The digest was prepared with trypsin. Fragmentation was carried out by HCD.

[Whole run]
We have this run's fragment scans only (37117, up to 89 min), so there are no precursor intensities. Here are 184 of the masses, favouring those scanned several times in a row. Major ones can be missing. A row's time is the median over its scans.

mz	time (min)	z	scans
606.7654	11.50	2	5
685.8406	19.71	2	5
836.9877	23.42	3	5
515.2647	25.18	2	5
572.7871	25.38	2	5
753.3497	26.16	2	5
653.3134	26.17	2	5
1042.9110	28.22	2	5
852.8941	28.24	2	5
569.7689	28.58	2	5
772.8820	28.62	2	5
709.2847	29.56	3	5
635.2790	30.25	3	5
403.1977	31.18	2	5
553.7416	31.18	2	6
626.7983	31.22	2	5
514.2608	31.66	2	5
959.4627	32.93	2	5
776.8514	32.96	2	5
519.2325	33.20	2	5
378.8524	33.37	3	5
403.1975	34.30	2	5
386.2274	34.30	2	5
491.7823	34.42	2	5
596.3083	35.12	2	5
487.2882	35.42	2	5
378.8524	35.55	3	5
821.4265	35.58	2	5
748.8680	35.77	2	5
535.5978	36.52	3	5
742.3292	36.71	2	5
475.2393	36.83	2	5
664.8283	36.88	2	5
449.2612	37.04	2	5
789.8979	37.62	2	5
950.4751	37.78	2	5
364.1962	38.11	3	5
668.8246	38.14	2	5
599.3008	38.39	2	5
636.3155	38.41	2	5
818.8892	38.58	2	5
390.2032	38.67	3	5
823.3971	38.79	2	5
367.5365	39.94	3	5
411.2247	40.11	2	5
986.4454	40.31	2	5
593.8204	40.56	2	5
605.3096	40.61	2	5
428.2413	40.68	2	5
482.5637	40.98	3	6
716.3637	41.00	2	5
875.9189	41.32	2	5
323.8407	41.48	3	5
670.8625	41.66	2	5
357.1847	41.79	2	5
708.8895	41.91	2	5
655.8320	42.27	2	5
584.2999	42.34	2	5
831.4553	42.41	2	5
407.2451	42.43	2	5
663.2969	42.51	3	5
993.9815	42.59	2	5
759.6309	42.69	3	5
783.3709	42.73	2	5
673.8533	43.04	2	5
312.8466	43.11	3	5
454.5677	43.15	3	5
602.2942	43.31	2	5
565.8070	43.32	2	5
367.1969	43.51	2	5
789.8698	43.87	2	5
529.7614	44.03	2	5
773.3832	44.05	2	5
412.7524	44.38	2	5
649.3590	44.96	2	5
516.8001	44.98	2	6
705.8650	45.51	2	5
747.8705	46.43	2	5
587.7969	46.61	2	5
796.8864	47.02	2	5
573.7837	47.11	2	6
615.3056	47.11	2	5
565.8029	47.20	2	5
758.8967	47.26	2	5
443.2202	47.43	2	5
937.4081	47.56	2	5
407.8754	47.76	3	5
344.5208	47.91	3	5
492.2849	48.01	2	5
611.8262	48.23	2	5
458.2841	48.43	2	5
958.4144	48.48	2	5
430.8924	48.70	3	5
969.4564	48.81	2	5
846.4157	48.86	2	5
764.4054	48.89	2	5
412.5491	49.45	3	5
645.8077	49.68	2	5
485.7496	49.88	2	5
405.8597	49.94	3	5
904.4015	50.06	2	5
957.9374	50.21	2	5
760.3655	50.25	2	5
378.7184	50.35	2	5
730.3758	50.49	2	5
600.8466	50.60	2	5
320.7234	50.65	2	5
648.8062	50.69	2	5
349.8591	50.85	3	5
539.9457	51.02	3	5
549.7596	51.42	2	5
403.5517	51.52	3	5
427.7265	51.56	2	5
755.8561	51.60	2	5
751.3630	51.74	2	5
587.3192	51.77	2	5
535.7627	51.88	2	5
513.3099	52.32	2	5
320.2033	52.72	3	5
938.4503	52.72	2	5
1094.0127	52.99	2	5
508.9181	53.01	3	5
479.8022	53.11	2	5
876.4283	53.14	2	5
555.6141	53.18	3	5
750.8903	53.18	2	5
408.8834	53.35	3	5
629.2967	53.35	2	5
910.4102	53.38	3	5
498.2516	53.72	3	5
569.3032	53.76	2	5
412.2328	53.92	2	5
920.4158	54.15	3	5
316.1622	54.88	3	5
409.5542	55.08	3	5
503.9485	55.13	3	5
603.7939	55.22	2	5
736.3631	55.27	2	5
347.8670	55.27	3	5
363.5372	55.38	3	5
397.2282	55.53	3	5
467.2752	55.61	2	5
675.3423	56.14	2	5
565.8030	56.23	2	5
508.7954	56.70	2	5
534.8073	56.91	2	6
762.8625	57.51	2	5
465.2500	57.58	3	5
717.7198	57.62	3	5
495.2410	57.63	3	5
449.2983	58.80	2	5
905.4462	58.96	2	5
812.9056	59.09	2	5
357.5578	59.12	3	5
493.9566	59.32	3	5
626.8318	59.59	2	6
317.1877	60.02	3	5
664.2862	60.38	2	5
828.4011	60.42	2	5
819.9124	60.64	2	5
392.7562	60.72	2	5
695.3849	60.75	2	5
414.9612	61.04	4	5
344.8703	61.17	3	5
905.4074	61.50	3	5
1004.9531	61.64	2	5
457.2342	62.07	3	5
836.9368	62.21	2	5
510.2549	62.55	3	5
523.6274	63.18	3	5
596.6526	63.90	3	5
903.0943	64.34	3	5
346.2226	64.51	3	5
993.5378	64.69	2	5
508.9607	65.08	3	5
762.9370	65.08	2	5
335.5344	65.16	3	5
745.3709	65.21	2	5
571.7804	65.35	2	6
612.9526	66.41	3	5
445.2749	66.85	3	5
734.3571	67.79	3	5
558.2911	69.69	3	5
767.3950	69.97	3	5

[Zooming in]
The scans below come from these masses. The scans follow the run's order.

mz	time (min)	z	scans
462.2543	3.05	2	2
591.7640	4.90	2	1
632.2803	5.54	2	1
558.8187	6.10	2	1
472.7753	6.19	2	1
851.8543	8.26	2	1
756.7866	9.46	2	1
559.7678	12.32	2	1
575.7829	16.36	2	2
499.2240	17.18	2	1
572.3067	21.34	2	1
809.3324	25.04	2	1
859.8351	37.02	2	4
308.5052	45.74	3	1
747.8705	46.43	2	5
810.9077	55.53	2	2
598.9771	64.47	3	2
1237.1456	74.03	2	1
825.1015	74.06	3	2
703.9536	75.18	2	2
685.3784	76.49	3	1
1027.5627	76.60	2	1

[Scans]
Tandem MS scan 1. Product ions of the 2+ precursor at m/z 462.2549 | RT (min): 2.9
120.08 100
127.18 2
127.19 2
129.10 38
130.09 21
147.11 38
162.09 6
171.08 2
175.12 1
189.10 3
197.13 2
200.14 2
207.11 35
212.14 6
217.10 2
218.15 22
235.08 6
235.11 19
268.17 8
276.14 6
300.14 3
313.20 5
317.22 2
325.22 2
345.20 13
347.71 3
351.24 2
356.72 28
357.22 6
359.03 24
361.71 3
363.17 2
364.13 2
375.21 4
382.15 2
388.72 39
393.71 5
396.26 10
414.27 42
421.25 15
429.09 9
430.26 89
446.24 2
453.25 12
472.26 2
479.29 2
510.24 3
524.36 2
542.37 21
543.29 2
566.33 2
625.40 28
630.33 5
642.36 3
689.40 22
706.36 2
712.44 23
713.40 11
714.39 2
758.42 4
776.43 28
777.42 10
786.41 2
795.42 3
Candidate: FSM[Oxidation]KPVAK
How sure: confident, 99%
Explained peaks: 147.11 y1, 218.15 y2, 317.22 y3, 414.27 y4, 542.37 y5, 689.40 y6, 345.20 y6++, 776.43 y7, 388.72 y7++, 235.11 b2, 382.15 b3, 510.24 b4, 706.36 b6, 129.10 y1-H2O, 130.09 y1-NH3, 200.14 y2-H2O, 396.26 y4-H2O, 625.40 y6-CH4SO, 313.20 y6-CH4SO++, 712.44 y7-CH4SO, 758.42 y7-H2O, 356.72 y7-CH4SO++, 217.10 b2-H2O, 364.13 b3-H2O, 446.24 b4-CH4SO, 543.29 b5-CH4SO, 642.36 b6-CH4SO, 713.40 b7-CH4SO, 207.11 a2, 430.26 p-CH4SO++, 453.25 p-H2O++, 197.13 PV internal, 235.08 SM[Oxidation] internal, 268.17 PVA internal, 276.14 M[Oxidation]K internal, 325.22 KPV internal, 363.17 SM[Oxidation]K internal, 472.26 M[Oxidation]KPV internal, 120.08 imm(F)

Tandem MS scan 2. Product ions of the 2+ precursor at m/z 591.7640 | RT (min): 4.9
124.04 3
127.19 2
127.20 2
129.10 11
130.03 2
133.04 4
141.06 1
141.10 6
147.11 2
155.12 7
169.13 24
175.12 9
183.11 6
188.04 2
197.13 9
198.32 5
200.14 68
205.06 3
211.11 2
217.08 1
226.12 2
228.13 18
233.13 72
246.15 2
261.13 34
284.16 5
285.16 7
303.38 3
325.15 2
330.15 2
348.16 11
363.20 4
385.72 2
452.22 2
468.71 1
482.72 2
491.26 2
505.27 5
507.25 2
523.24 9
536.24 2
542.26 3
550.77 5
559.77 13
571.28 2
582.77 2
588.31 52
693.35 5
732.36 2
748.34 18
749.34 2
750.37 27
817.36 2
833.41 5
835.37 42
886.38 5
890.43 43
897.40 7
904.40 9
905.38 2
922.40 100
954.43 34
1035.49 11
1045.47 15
Candidate: M[Oxidation]LSSC[Carbamidomethyl]PQTSR
How sure: confident, 99%
Explained peaks: 175.12 y1, 363.20 y3, 491.26 y4, 588.31 y5, 748.34 y6, 835.37 y7, 922.40 y8, 1035.49 y9, 261.13 b2, 348.16 b3, 571.28 y5-NH3, 817.36 y7-H2O, 904.40 y8-H2O, 905.38 y8-NH3, 197.13 b2-CH4SO, 284.16 b3-CH4SO, 330.15 b3-H2O, 233.13 a2, 559.77 p-CH4SO++, 582.77 p-H2O++, 226.12 PQ internal, 133.04 imm(C(cam))

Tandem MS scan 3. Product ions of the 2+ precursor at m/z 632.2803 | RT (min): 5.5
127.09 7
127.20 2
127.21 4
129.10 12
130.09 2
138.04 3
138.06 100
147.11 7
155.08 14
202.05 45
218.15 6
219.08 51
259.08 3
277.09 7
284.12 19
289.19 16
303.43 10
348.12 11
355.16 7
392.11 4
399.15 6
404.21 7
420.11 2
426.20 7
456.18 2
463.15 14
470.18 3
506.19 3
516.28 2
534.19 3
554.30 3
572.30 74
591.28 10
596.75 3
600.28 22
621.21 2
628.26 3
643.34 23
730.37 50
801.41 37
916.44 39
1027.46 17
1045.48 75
Candidate: AM[Oxidation]EDASAPADAAK
How sure: confident, 99%
Explained peaks: 147.11 y1, 218.15 y2, 289.19 y3, 404.21 y4, 572.30 y6, 643.34 y7, 730.37 y8, 801.41 y9, 916.44 y10, 1045.48 y11, 596.75 y12++, 219.08 b2, 348.12 b3, 463.15 b4, 534.19 b5, 621.21 b6, 129.10 y1-H2O, 130.09 y1-NH3, 554.30 y6-H2O, 1027.46 y11-H2O, 155.08 b2-CH4SO, 284.12 b3-CH4SO, 399.15 b4-CH4SO, 470.18 b5-CH4SO, 628.26 b7-CH4SO, 506.19 a5, 600.28 p-CH4SO++, 259.08 M[Oxidation]E-H2O internal, 277.09 M[Oxidation]E internal, 355.16 APAD internal, 392.11 M[Oxidation]ED internal, 426.20 PADAA internal

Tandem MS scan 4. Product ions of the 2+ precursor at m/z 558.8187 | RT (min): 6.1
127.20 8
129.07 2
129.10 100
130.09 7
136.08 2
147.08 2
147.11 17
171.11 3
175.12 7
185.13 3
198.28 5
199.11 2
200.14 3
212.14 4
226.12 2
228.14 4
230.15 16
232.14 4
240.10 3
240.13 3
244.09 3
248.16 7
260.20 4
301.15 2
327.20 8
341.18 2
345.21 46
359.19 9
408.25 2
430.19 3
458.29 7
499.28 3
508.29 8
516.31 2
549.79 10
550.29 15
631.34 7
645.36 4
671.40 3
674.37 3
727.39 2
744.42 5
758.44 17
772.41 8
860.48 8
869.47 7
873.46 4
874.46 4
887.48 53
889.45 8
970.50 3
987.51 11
Candidate: TKESNVLPTK
How sure: confident, 99%
Explained peaks: 147.11 y1, 248.16 y2, 345.21 y3, 458.29 y4, 671.40 y6, 758.44 y7, 887.48 y8, 508.29 y9++, 230.15 b2, 359.19 b3, 772.41 b7, 869.47 b8, 129.10 y1-H2O, 130.09 y1-NH3, 327.20 y3-H2O, 499.28 y9-H2O++, 212.14 b2-H2O, 341.18 b3-H2O, 744.42 a7, 171.11 PT-CO internal, 199.11 PT internal, 301.15 SNV internal, 430.19 ESNV internal

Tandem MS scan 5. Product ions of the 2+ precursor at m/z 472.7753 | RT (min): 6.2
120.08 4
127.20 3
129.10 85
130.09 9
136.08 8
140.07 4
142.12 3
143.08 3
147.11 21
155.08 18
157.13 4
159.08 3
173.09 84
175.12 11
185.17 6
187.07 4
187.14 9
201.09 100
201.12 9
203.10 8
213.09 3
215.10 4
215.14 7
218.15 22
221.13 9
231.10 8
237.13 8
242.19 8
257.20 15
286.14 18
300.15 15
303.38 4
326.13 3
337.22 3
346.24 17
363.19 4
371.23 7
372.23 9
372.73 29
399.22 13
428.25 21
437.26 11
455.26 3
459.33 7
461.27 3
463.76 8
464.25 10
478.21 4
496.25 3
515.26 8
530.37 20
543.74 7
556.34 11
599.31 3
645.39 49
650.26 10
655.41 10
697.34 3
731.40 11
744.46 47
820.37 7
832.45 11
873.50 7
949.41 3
Candidate: AEVDAIKKA
How sure: confident, 99%
Explained peaks: 218.15 y2, 346.24 y3, 459.33 y4, 530.37 y5, 645.39 y6, 744.46 y7, 372.73 y7++, 873.50 y8, 437.26 y8++, 201.09 b2, 300.15 b3, 428.25 b8++, 201.12 y2-NH3, 173.09 a2, 159.08 DA-CO internal, 187.07 DA internal, 215.10 VD internal, 242.19 IK internal, 257.20 KK internal, 286.14 VDA internal, 399.22 VDAI internal

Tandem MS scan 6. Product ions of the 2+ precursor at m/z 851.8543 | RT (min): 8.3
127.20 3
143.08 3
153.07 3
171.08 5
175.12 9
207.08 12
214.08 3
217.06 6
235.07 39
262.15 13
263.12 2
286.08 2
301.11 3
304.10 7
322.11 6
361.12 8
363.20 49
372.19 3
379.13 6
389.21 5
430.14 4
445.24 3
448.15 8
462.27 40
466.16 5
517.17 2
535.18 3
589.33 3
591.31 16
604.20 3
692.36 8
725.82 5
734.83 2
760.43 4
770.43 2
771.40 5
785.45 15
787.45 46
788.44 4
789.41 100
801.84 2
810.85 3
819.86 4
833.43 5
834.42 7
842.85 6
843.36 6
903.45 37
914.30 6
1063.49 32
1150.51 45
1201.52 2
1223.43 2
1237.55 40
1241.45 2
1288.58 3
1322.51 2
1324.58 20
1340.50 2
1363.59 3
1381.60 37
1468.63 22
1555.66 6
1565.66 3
Candidate: M[Oxidation]SSGSSSC[Carbamidomethyl]NPTEVTSR
How sure: confident, 99%
Explained peaks: 175.12 y1, 262.15 y2, 363.20 y3, 462.27 y4, 591.31 y5, 692.36 y6, 789.41 y7, 903.45 y8, 1063.49 y9, 1150.51 y10, 1237.55 y11, 1324.58 y12, 1381.60 y13, 1468.63 y14, 734.83 y14++, 1555.66 y15, 235.07 b2, 322.11 b3, 379.13 b4, 466.16 b5, 914.30 b9, 1241.45 b12, 1340.50 b13, 445.24 y4-NH3, 771.40 y7-H2O, 1363.59 y13-H2O, 725.82 y14-H2O++, 171.08 b2-CH4SO, 217.06 b2-H2O, 304.10 b3-H2O, 361.12 b4-H2O, 448.15 b5-H2O, 535.18 b6-H2O, 1223.43 b12-H2O, 1322.51 b13-H2O, 207.08 a2, 819.86 p-CH4SO++, 842.85 p-H2O++, 843.36 p-H2O++ isotope

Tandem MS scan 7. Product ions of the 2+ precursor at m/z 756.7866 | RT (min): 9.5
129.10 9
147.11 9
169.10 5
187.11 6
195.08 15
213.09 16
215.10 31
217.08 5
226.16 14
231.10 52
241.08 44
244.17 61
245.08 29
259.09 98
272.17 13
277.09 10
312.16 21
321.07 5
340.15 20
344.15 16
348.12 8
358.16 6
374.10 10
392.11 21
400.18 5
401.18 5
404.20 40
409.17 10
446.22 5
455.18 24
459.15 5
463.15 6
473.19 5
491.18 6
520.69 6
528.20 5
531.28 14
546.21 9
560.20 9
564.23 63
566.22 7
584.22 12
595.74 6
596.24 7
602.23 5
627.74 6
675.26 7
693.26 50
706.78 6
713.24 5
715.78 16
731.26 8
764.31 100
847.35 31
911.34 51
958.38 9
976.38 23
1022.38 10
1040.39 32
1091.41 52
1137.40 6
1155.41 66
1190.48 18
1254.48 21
Candidate: EEVDEM[Oxidation]AEC[Carbamidomethyl]C[Carbamidomethyl]PK
How sure: confident, 99%
Explained peaks: 147.11 y1, 244.17 y2, 404.20 y3, 564.23 y4, 693.26 y5, 764.31 y6, 911.34 y7, 1040.39 y8, 520.69 y8++, 1155.41 y9, 1254.48 y10, 627.74 y10++, 259.09 b2, 358.16 b3, 473.19 b4, 602.23 b5, 129.10 y1-H2O, 226.16 y2-H2O, 546.21 y4-H2O, 675.26 y5-H2O, 847.35 y7-CH4SO, 976.38 y8-CH4SO, 1022.38 y8-H2O, 1091.41 y9-CH4SO, 1137.40 y9-H2O, 1190.48 y10-CH4SO, 595.74 y10-CH4SO++, 241.08 b2-H2O, 340.15 b3-H2O, 455.18 b4-H2O, 584.22 b5-H2O, 731.26 b6-H2O, 231.10 a2, 187.11 VD-CO internal, 215.10 VD internal, 217.08 DE-CO internal, 245.08 DE internal, 277.09 EM[Oxidation] internal, 321.07 C[Carbamidomethyl]C[Carbamidomethyl] internal, 344.15 EVD internal, 348.12 EM[Oxidation]A internal, 374.10 DEM[Oxidation]-H2O internal, 392.11 DEM[Oxidation] internal, 463.15 DEM[Oxidation]A internal, 491.18 VDEM[Oxidation] internal, 596.24 y10-CH4SO++ isotope

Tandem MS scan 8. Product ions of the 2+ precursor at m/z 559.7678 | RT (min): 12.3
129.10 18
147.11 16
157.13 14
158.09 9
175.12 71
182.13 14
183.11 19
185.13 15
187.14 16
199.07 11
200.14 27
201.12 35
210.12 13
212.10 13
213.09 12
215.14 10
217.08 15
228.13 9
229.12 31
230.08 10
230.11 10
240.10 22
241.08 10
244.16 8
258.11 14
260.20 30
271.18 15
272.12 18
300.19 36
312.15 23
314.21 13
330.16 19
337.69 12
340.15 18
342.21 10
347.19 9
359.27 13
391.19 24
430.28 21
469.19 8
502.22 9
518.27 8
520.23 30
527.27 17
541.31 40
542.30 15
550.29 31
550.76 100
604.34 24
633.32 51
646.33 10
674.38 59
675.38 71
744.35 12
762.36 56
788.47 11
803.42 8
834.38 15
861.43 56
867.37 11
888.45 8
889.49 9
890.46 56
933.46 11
Candidate: QEVELESER
How sure: confident, 99%
Explained peaks: 175.12 y1, 391.19 y3, 520.23 y4, 633.32 y5, 762.36 y6, 861.43 y7, 258.11 b2, 158.09 y1-NH3, 502.22 y4-H2O, 744.35 y6-H2O, 240.10 b2-H2O, 241.08 b2-NH3, 340.15 b3-NH3, 469.19 b4-NH3, 230.11 a2, 550.76 p-H2O++, 312.15 LES-H2O internal, 330.16 LES internal

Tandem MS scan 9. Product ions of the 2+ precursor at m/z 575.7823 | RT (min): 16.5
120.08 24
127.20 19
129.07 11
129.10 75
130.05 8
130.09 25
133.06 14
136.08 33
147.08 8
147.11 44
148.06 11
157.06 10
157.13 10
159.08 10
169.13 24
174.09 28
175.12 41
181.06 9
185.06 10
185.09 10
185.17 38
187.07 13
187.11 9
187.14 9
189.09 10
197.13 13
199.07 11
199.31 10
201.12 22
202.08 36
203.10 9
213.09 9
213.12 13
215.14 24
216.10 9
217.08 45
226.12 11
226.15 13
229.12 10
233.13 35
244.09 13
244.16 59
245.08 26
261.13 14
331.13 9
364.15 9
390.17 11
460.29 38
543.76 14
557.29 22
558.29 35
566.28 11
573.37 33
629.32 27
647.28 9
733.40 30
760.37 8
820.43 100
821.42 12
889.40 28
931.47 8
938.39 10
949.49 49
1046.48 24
Candidate: NSESC[Carbamidomethyl]LSVVR
How sure: confident, 99%
Explained peaks: 175.12 y1, 460.29 y4, 573.37 y5, 733.40 y6, 820.43 y7, 949.49 y8, 202.08 b2, 331.13 b3, 931.47 y8-H2O, 185.06 b2-NH3, 174.09 a2
Apparently also in the isolation window: M[Oxidation]IEMGAAADPK [z=2] - 147.11 y1, 244.16 y2, 261.13 b2, 390.17 b3, 629.32 y7, 760.37 y8, 889.40 y9

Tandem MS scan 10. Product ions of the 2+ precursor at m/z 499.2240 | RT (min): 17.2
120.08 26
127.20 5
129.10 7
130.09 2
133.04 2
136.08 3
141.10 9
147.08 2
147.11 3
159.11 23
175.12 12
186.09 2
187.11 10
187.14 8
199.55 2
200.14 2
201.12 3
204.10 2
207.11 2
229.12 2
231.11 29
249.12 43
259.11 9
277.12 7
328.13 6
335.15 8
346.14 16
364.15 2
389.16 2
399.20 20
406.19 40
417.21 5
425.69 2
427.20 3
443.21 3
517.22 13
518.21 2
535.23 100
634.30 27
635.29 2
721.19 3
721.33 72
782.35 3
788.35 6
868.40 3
Candidate: EFSVEAC[Carbamidomethyl]R
How sure: confident, 99%
Explained peaks: 175.12 y1, 335.15 y2, 406.19 y3, 535.23 y4, 634.30 y5, 721.33 y6, 868.40 y7, 277.12 b2, 364.15 b3, 389.16 y3-NH3, 517.22 y4-H2O, 259.11 b2-H2O, 346.14 b3-H2O, 249.12 a2, 159.11 SV-CO internal, 187.11 SV internal, 201.12 VE-CO internal, 229.12 VE internal, 120.08 imm(F), 133.04 imm(C(cam))

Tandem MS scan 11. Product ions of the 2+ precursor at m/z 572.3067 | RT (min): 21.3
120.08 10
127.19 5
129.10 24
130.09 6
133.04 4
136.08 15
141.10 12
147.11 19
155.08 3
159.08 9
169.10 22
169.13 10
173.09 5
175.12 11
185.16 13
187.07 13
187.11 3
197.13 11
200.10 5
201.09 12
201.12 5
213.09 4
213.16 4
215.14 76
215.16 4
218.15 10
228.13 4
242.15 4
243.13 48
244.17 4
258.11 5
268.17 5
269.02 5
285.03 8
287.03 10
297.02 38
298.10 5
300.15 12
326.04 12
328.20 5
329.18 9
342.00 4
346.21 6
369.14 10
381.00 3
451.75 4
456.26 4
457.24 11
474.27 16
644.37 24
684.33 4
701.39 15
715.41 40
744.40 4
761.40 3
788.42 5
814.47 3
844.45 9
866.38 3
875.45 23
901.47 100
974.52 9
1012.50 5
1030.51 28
Candidate: IEGEAAVQQAK
How sure: confident, 99%
Explained peaks: 147.11 y1, 218.15 y2, 346.21 y3, 474.27 y4, 644.37 y6, 715.41 y7, 844.45 y8, 901.47 y9, 1030.51 y10, 243.13 b2, 300.15 b3, 129.10 y1-H2O, 130.09 y1-NH3, 201.12 y2-NH3, 328.20 y3-H2O, 329.18 y3-NH3, 456.26 y4-H2O, 457.24 y4-NH3, 1012.50 y10-H2O, 215.14 a2, 159.08 EG-CO internal, 173.09 EA-CO internal, 187.07 EG internal, 200.10 QA internal, 201.09 EA internal, 228.13 VQ internal, 242.15 AAV internal, 258.11 GEA internal

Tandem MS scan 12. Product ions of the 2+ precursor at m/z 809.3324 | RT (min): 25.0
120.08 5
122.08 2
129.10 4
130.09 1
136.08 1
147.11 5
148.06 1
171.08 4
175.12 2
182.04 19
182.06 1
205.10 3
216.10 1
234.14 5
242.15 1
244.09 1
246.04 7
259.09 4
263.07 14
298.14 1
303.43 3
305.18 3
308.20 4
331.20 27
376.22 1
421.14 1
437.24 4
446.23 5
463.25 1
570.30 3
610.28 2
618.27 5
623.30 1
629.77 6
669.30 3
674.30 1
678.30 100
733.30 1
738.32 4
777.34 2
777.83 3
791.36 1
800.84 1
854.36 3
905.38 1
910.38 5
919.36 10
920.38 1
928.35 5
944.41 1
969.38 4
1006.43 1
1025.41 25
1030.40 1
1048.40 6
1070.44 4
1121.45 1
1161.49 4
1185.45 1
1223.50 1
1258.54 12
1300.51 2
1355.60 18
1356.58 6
Candidate: DM[Oxidation]PPLEGEDGDDPSK
How sure: confident, 99%
Explained peaks: 147.11 y1, 234.14 y2, 331.20 y3, 446.23 y4, 618.27 y6, 733.30 y7, 919.36 y9, 1048.40 y10, 1161.49 y11, 1258.54 y12, 629.77 y12++, 1355.60 y13, 678.30 y13++, 263.07 b2, 129.10 y1-H2O, 130.09 y1-NH3, 1030.40 y10-H2O, 669.30 y13-H2O++, 308.20 PPL internal, 437.24 PPLE internal, 623.30 PPLEGE internal

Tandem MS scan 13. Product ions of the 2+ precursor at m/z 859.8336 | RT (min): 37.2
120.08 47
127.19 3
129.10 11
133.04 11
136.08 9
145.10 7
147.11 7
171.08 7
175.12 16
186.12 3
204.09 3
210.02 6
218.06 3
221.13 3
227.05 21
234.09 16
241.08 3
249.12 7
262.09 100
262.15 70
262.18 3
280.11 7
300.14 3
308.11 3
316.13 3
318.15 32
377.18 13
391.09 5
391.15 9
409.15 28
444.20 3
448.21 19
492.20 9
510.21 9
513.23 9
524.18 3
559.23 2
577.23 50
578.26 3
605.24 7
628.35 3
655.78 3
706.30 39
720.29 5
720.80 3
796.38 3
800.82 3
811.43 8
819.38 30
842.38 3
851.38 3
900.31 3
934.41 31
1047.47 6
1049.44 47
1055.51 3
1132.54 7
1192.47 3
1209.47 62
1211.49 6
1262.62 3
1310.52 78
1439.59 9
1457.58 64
Candidate: no confident match

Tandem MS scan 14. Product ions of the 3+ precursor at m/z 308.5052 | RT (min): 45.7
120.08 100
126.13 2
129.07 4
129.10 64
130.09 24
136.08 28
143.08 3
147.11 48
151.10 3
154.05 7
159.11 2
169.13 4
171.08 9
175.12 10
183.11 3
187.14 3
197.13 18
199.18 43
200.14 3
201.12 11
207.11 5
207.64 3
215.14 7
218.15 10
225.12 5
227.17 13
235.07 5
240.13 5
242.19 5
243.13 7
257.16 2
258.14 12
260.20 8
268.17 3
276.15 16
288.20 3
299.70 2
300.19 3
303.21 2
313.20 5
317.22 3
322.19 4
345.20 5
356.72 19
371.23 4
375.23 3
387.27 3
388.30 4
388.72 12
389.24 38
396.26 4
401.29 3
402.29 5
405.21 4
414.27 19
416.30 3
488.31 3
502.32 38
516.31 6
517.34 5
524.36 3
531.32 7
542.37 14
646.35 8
The same neutral mass as scan 1, at another charge, but 43 min later. Recurring here: scan 1's y1, y2, y3, y4, y5, y6++ and y7++.
Candidate: FSM[Oxidation]KPVAK
How sure: confident, 99%
Explained peaks: 147.11 y1, 218.15 y2, 317.22 y3, 159.11 y3++, 414.27 y4, 207.64 y4++, 542.37 y5, 345.20 y6++, 388.72 y7++, 129.10 y1-H2O, 130.09 y1-NH3, 200.14 y2-H2O, 201.12 y2-NH3, 300.19 y3-NH3, 396.26 y4-H2O, 313.20 y6-CH4SO++, 356.72 y7-CH4SO++, 207.11 a2, 268.17 PVA internal, 120.08 imm(F)

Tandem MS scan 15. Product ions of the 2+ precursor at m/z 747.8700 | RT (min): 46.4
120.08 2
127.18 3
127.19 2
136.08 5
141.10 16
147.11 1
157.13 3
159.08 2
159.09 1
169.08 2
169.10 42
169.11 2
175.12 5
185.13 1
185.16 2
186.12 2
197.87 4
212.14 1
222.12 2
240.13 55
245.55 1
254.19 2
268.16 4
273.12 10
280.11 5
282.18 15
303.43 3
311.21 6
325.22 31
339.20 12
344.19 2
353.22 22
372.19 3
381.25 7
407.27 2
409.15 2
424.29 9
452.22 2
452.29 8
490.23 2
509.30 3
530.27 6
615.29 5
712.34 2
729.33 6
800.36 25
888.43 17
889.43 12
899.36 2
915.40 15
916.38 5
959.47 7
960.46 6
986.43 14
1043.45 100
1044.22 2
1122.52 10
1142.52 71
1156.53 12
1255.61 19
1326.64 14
Candidate: none found

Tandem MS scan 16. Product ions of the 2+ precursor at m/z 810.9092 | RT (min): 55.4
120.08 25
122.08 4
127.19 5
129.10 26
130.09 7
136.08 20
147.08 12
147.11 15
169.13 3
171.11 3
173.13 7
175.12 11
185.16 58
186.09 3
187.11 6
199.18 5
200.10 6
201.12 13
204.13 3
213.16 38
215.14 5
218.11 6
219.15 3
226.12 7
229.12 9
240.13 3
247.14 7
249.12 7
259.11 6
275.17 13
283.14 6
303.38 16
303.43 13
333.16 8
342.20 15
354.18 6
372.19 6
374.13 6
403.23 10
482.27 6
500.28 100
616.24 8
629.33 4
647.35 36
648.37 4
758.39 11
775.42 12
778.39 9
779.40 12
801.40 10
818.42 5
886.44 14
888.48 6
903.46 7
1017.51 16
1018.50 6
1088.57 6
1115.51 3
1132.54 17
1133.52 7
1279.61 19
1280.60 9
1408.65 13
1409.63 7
Candidate: LVEFDNQQFPGAGAK
How sure: confident, 99%
Explained peaks: 147.11 y1, 275.17 y3, 403.23 y5, 500.28 y6, 647.35 y7, 775.42 y8, 903.46 y9, 1017.51 y10, 1132.54 y11, 1279.61 y12, 1408.65 y13, 213.16 b2, 342.20 b3, 129.10 y1-H2O, 130.09 y1-NH3, 201.12 y2-NH3, 758.39 y8-NH3, 886.44 y9-NH3, 1115.51 y11-NH3, 185.16 a2, 186.09 GAG internal, 200.10 AGA internal, 226.12 PGA internal, 229.12 VE internal, 283.14 PGAG internal, 354.18 PGAGA internal, 120.08 imm(F)

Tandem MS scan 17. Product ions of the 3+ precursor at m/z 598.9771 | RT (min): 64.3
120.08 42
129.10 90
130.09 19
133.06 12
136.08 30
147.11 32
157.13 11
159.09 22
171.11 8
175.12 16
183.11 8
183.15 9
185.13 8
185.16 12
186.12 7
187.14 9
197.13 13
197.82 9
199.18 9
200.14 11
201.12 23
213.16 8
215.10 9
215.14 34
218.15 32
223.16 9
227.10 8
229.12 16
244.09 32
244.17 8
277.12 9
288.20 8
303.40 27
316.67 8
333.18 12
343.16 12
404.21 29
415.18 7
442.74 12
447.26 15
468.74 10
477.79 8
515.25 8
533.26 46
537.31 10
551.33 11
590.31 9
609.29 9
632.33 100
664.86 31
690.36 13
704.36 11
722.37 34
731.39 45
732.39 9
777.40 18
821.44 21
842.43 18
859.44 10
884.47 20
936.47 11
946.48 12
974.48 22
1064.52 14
Candidate: YKDTTLVDQVVEADAK
How sure: confident, 99%
Explained peaks: 147.11 y1, 218.15 y2, 333.18 y3, 404.21 y4, 533.26 y5, 632.33 y6, 316.67 y6++, 731.39 y7, 974.48 y9, 609.29 b5, 722.37 b6, 821.44 b7, 936.47 b8, 468.74 b8++, 1064.52 b9, 129.10 y1-H2O, 130.09 y1-NH3, 200.14 y2-H2O, 201.12 y2-NH3, 515.25 y5-H2O, 842.43 y8-NH3, 704.36 b6-H2O, 185.16 LV-CO internal, 187.14 TL-CO internal, 197.13 TL-H2O internal, 213.16 LV internal, 215.10 VD internal, 215.14 TL internal, 229.12 VE internal, 244.09 DQ internal, 343.16 VDQ internal, 415.18 VEAD internal, 136.08 imm(Y)

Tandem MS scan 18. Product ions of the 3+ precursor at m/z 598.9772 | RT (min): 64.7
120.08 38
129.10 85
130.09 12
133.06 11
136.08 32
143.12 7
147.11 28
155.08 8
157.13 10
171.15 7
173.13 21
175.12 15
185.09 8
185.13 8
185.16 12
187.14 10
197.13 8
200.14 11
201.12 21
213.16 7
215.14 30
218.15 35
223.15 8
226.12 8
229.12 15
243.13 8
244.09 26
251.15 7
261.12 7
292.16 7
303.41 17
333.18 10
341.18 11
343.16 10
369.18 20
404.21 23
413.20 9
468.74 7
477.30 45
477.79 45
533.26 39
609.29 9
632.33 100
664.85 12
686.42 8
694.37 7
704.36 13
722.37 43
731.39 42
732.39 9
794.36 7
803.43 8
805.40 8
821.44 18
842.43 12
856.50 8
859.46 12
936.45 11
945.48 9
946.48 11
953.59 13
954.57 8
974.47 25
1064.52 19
The same precursor as scan 17 and at about the same time. Shared peaks include that scan's y1, y2, y3, y4, y5, y6, y7 and y9.
Candidate: YKDTTLVDQVVEADAK
How sure: confident, 99%
Explained peaks: 147.11 y1, 218.15 y2, 333.18 y3, 404.21 y4, 533.26 y5, 632.33 y6, 731.39 y7, 859.46 y8, 974.47 y9, 292.16 b2, 609.29 b5, 722.37 b6, 821.44 b7, 468.74 b8++, 1064.52 b9, 129.10 y1-H2O, 130.09 y1-NH3, 200.14 y2-H2O, 201.12 y2-NH3, 842.43 y8-NH3, 704.36 b6-H2O, 803.43 b7-H2O, 185.16 LV-CO internal, 187.14 TL-CO internal, 197.13 TL-H2O internal, 213.16 LV internal, 215.14 TL internal, 229.12 VE internal, 244.09 DQ internal, 343.16 VDQ internal, 136.08 imm(Y)

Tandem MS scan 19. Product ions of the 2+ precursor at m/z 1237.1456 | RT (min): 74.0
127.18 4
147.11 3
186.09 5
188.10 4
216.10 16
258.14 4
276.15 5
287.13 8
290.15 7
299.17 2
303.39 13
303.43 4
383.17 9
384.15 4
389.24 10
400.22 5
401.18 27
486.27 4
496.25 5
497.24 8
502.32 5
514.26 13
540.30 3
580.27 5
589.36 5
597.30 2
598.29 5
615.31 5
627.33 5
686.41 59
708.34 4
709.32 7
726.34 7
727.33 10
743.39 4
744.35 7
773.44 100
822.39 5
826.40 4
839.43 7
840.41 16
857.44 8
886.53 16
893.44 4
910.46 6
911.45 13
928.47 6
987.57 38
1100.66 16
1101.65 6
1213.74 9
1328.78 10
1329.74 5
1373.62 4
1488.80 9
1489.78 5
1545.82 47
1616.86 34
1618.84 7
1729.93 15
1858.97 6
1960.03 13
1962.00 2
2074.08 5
Candidate: NTGQITELAGC[Carbamidomethyl]DLLTISPSLLEK
How sure: confident, 99%
Explained peaks: 147.11 y1, 276.15 y2, 389.24 y3, 502.32 y4, 589.36 y5, 686.41 y6, 773.44 y7, 886.53 y8, 987.57 y9, 1100.66 y10, 1213.74 y11, 1328.78 y12, 1488.80 y13, 1545.82 y14, 1616.86 y15, 1729.93 y16, 1858.97 y17, 1960.03 y18, 216.10 b2, 401.18 b4, 514.26 b5, 615.31 b6, 744.35 b7, 857.44 b8, 928.47 b9, 1373.62 b13, 258.14 y2-H2O, 383.17 b4-H2O, 384.15 b4-NH3, 496.25 b5-H2O, 497.24 b5-NH3, 597.30 b6-H2O, 598.29 b6-NH3, 726.34 b7-H2O, 727.33 b7-NH3, 839.43 b8-H2O, 840.41 b8-NH3, 910.46 b9-H2O, 911.45 b9-NH3, 188.10 a2, 486.27 a5, 186.09 GQ internal, 287.13 TGQ internal, 299.17 GQI internal, 400.22 TGQI internal, 540.30 PSLLE internal

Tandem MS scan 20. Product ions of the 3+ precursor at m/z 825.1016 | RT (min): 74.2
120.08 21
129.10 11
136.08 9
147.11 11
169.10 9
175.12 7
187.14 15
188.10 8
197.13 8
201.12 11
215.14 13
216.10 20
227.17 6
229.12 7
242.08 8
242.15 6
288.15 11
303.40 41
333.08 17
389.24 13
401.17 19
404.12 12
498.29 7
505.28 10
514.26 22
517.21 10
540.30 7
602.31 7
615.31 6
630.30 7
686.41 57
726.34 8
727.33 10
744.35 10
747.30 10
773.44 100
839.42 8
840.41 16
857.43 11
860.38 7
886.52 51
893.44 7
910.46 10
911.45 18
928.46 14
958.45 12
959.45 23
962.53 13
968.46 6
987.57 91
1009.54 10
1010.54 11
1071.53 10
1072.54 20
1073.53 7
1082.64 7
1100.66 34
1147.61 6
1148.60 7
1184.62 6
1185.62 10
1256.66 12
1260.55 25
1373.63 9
The same neutral mass as scan 19, in a different charge state and at about the same time. Recurring here: scan 19's b13, y1, y3, y6, y7, y8, y9 and y10.
Candidate: NTGQITELAGC[Carbamidomethyl]DLLTISPSLLEK
How sure: confident, 99%
Explained peaks: 147.11 y1, 389.24 y3, 686.41 y6, 773.44 y7, 886.52 y8, 987.57 y9, 1100.66 y10, 216.10 b2, 401.17 b4, 514.26 b5, 615.31 b6, 744.35 b7, 857.43 b8, 928.46 b9, 1260.55 b12, 1373.63 b13, 129.10 y1-H2O, 1082.64 y10-H2O, 726.34 b7-H2O, 727.33 b7-NH3, 839.42 b8-H2O, 840.41 b8-NH3, 910.46 b9-H2O, 911.45 b9-NH3, 968.46 b10-NH3, 188.10 a2, 187.14 IT-CO internal, 197.13 IT-H2O internal, 201.12 IS internal, 215.14 IT internal, 227.17 LL internal, 229.12 DL internal, 242.15 QI internal, 333.08 GC[Carbamidomethyl]D internal, 404.12 AGC[Carbamidomethyl]D internal, 540.30 PSLLE internal

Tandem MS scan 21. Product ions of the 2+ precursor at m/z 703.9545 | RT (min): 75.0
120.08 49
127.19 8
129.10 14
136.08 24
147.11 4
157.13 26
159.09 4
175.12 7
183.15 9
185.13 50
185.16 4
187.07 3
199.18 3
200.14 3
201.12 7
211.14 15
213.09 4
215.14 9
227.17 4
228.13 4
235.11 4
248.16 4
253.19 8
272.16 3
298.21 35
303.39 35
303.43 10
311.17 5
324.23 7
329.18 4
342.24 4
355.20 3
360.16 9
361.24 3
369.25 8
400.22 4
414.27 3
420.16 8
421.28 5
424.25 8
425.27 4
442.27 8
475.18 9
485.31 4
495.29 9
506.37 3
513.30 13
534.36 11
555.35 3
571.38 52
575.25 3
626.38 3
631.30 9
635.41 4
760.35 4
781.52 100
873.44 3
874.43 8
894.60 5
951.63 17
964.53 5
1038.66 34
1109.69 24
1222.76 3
Candidate: ALLASGIPLPLLTK
How sure: confident, 99%
Explained peaks: 147.11 y1, 248.16 y2, 361.24 y3, 571.38 y5, 781.52 y7, 894.60 y8, 1038.66 y10, 1109.69 y11, 555.35 y11++, 185.13 b2, 298.21 b3, 369.25 b4, 513.30 b6, 626.38 b7, 129.10 y1-H2O, 495.29 b6-H2O, 157.13 a2, 485.31 a6, 183.15 IP-CO internal, 199.18 LL-CO internal, 211.14 IP internal, 215.14 LT internal, 227.17 LL internal, 272.16 LAS internal, 324.23 IPL internal, 329.18 LASG internal, 355.20 SGIP internal, 421.28 IPLP internal, 534.36 PLPLL internal, 635.41 PLPLLT internal

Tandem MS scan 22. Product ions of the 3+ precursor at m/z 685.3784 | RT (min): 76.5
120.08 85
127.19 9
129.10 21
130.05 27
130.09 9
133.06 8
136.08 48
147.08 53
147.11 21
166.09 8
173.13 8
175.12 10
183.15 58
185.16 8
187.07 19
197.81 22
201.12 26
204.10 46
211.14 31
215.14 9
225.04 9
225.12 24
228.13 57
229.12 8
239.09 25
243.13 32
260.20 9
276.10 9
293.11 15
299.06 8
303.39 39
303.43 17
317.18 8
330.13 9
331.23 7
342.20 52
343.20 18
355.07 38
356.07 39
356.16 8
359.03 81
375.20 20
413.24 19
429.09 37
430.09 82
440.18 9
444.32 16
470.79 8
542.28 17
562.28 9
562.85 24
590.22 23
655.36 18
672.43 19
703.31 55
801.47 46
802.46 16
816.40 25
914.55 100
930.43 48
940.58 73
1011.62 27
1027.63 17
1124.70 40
Candidate: M[Oxidation]QEQGLINPIIEIDLAIK
How sure: confident, 99%
Explained peaks: 147.11 y1, 260.20 y2, 331.23 y3, 444.32 y4, 672.43 y6, 801.47 y7, 914.55 y8, 1027.63 y9, 1124.70 y10, 562.85 y10++, 276.10 b2, 590.22 b5, 703.31 b6, 816.40 b7, 930.43 b8, 129.10 y1-H2O, 130.09 y1-NH3, 342.20 IDL internal, 413.24 IDLA internal

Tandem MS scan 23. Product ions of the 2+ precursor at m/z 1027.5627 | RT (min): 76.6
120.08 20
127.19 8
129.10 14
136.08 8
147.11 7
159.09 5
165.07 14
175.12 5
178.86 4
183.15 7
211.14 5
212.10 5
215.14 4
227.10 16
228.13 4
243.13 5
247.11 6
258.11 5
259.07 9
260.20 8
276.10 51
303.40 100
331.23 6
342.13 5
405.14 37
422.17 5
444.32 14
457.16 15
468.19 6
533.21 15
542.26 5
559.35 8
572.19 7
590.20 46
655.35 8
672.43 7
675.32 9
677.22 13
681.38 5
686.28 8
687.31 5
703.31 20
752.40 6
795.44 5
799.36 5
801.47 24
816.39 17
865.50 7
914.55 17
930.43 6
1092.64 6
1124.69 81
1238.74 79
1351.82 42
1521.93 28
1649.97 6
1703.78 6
Same neutral mass as scan 22, in a different charge state and at about the same time. The peaks in common include scan 22's y1, y2, y3, y4, y6, y7, y8 and y10.
Candidate: M[Oxidation]QEQGLINPIIEIDLAIK
How sure: confident, 99%
Explained peaks: 147.11 y1, 260.20 y2, 331.23 y3, 444.32 y4, 559.35 y5, 672.43 y6, 801.47 y7, 914.55 y8, 1124.69 y10, 1238.74 y11, 1351.82 y12, 1521.93 y14, 1649.97 y15, 276.10 b2, 405.14 b3, 533.21 b4, 703.31 b6, 816.39 b7, 930.43 b8, 129.10 y1-H2O, 212.10 b2-CH4SO, 259.07 b2-NH3, 686.28 b6-NH3, 799.36 b7-NH3, 183.15 PI-CO internal, 211.14 PI internal, 215.14 IE-CO internal, 228.13 IN internal, 243.13 IE internal, 258.11 QE internal, 681.38 PIIEID internal

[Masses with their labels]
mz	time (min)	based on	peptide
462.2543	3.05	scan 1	FSM[Oxidation]KPVAK
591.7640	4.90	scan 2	M[Oxidation]LSSC[Carbamidomethyl]PQTSR
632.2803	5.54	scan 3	AM[Oxidation]EDASAPADAAK
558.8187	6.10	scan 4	TKESNVLPTK
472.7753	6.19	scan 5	AEVDAIKKA
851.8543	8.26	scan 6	M[Oxidation]SSGSSSC[Carbamidomethyl]NPTEVTSR
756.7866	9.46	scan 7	EEVDEM[Oxidation]AEC[Carbamidomethyl]C[Carbamidomethyl]PK
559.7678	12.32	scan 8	QEVELESER
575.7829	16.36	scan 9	NSESC[Carbamidomethyl]LSVVR
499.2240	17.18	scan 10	EFSVEAC[Carbamidomethyl]R
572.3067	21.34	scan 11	IEGEAAVQQAK
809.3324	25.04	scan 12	DM[Oxidation]PPLEGEDGDDPSK
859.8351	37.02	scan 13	not assigned
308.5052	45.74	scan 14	FSM[Oxidation]KPVAK
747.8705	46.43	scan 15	not assigned
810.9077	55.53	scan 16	LVEFDNQQFPGAGAK
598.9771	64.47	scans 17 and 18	YKDTTLVDQVVEADAK
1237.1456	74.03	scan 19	NTGQITELAGC[Carbamidomethyl]DLLTISPSLLEK
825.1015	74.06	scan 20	NTGQITELAGC[Carbamidomethyl]DLLTISPSLLEK
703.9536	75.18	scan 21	ALLASGIPLPLLTK
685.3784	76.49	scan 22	M[Oxidation]QEQGLINPIIEIDLAIK
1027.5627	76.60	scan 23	M[Oxidation]QEQGLINPIIEIDLAIK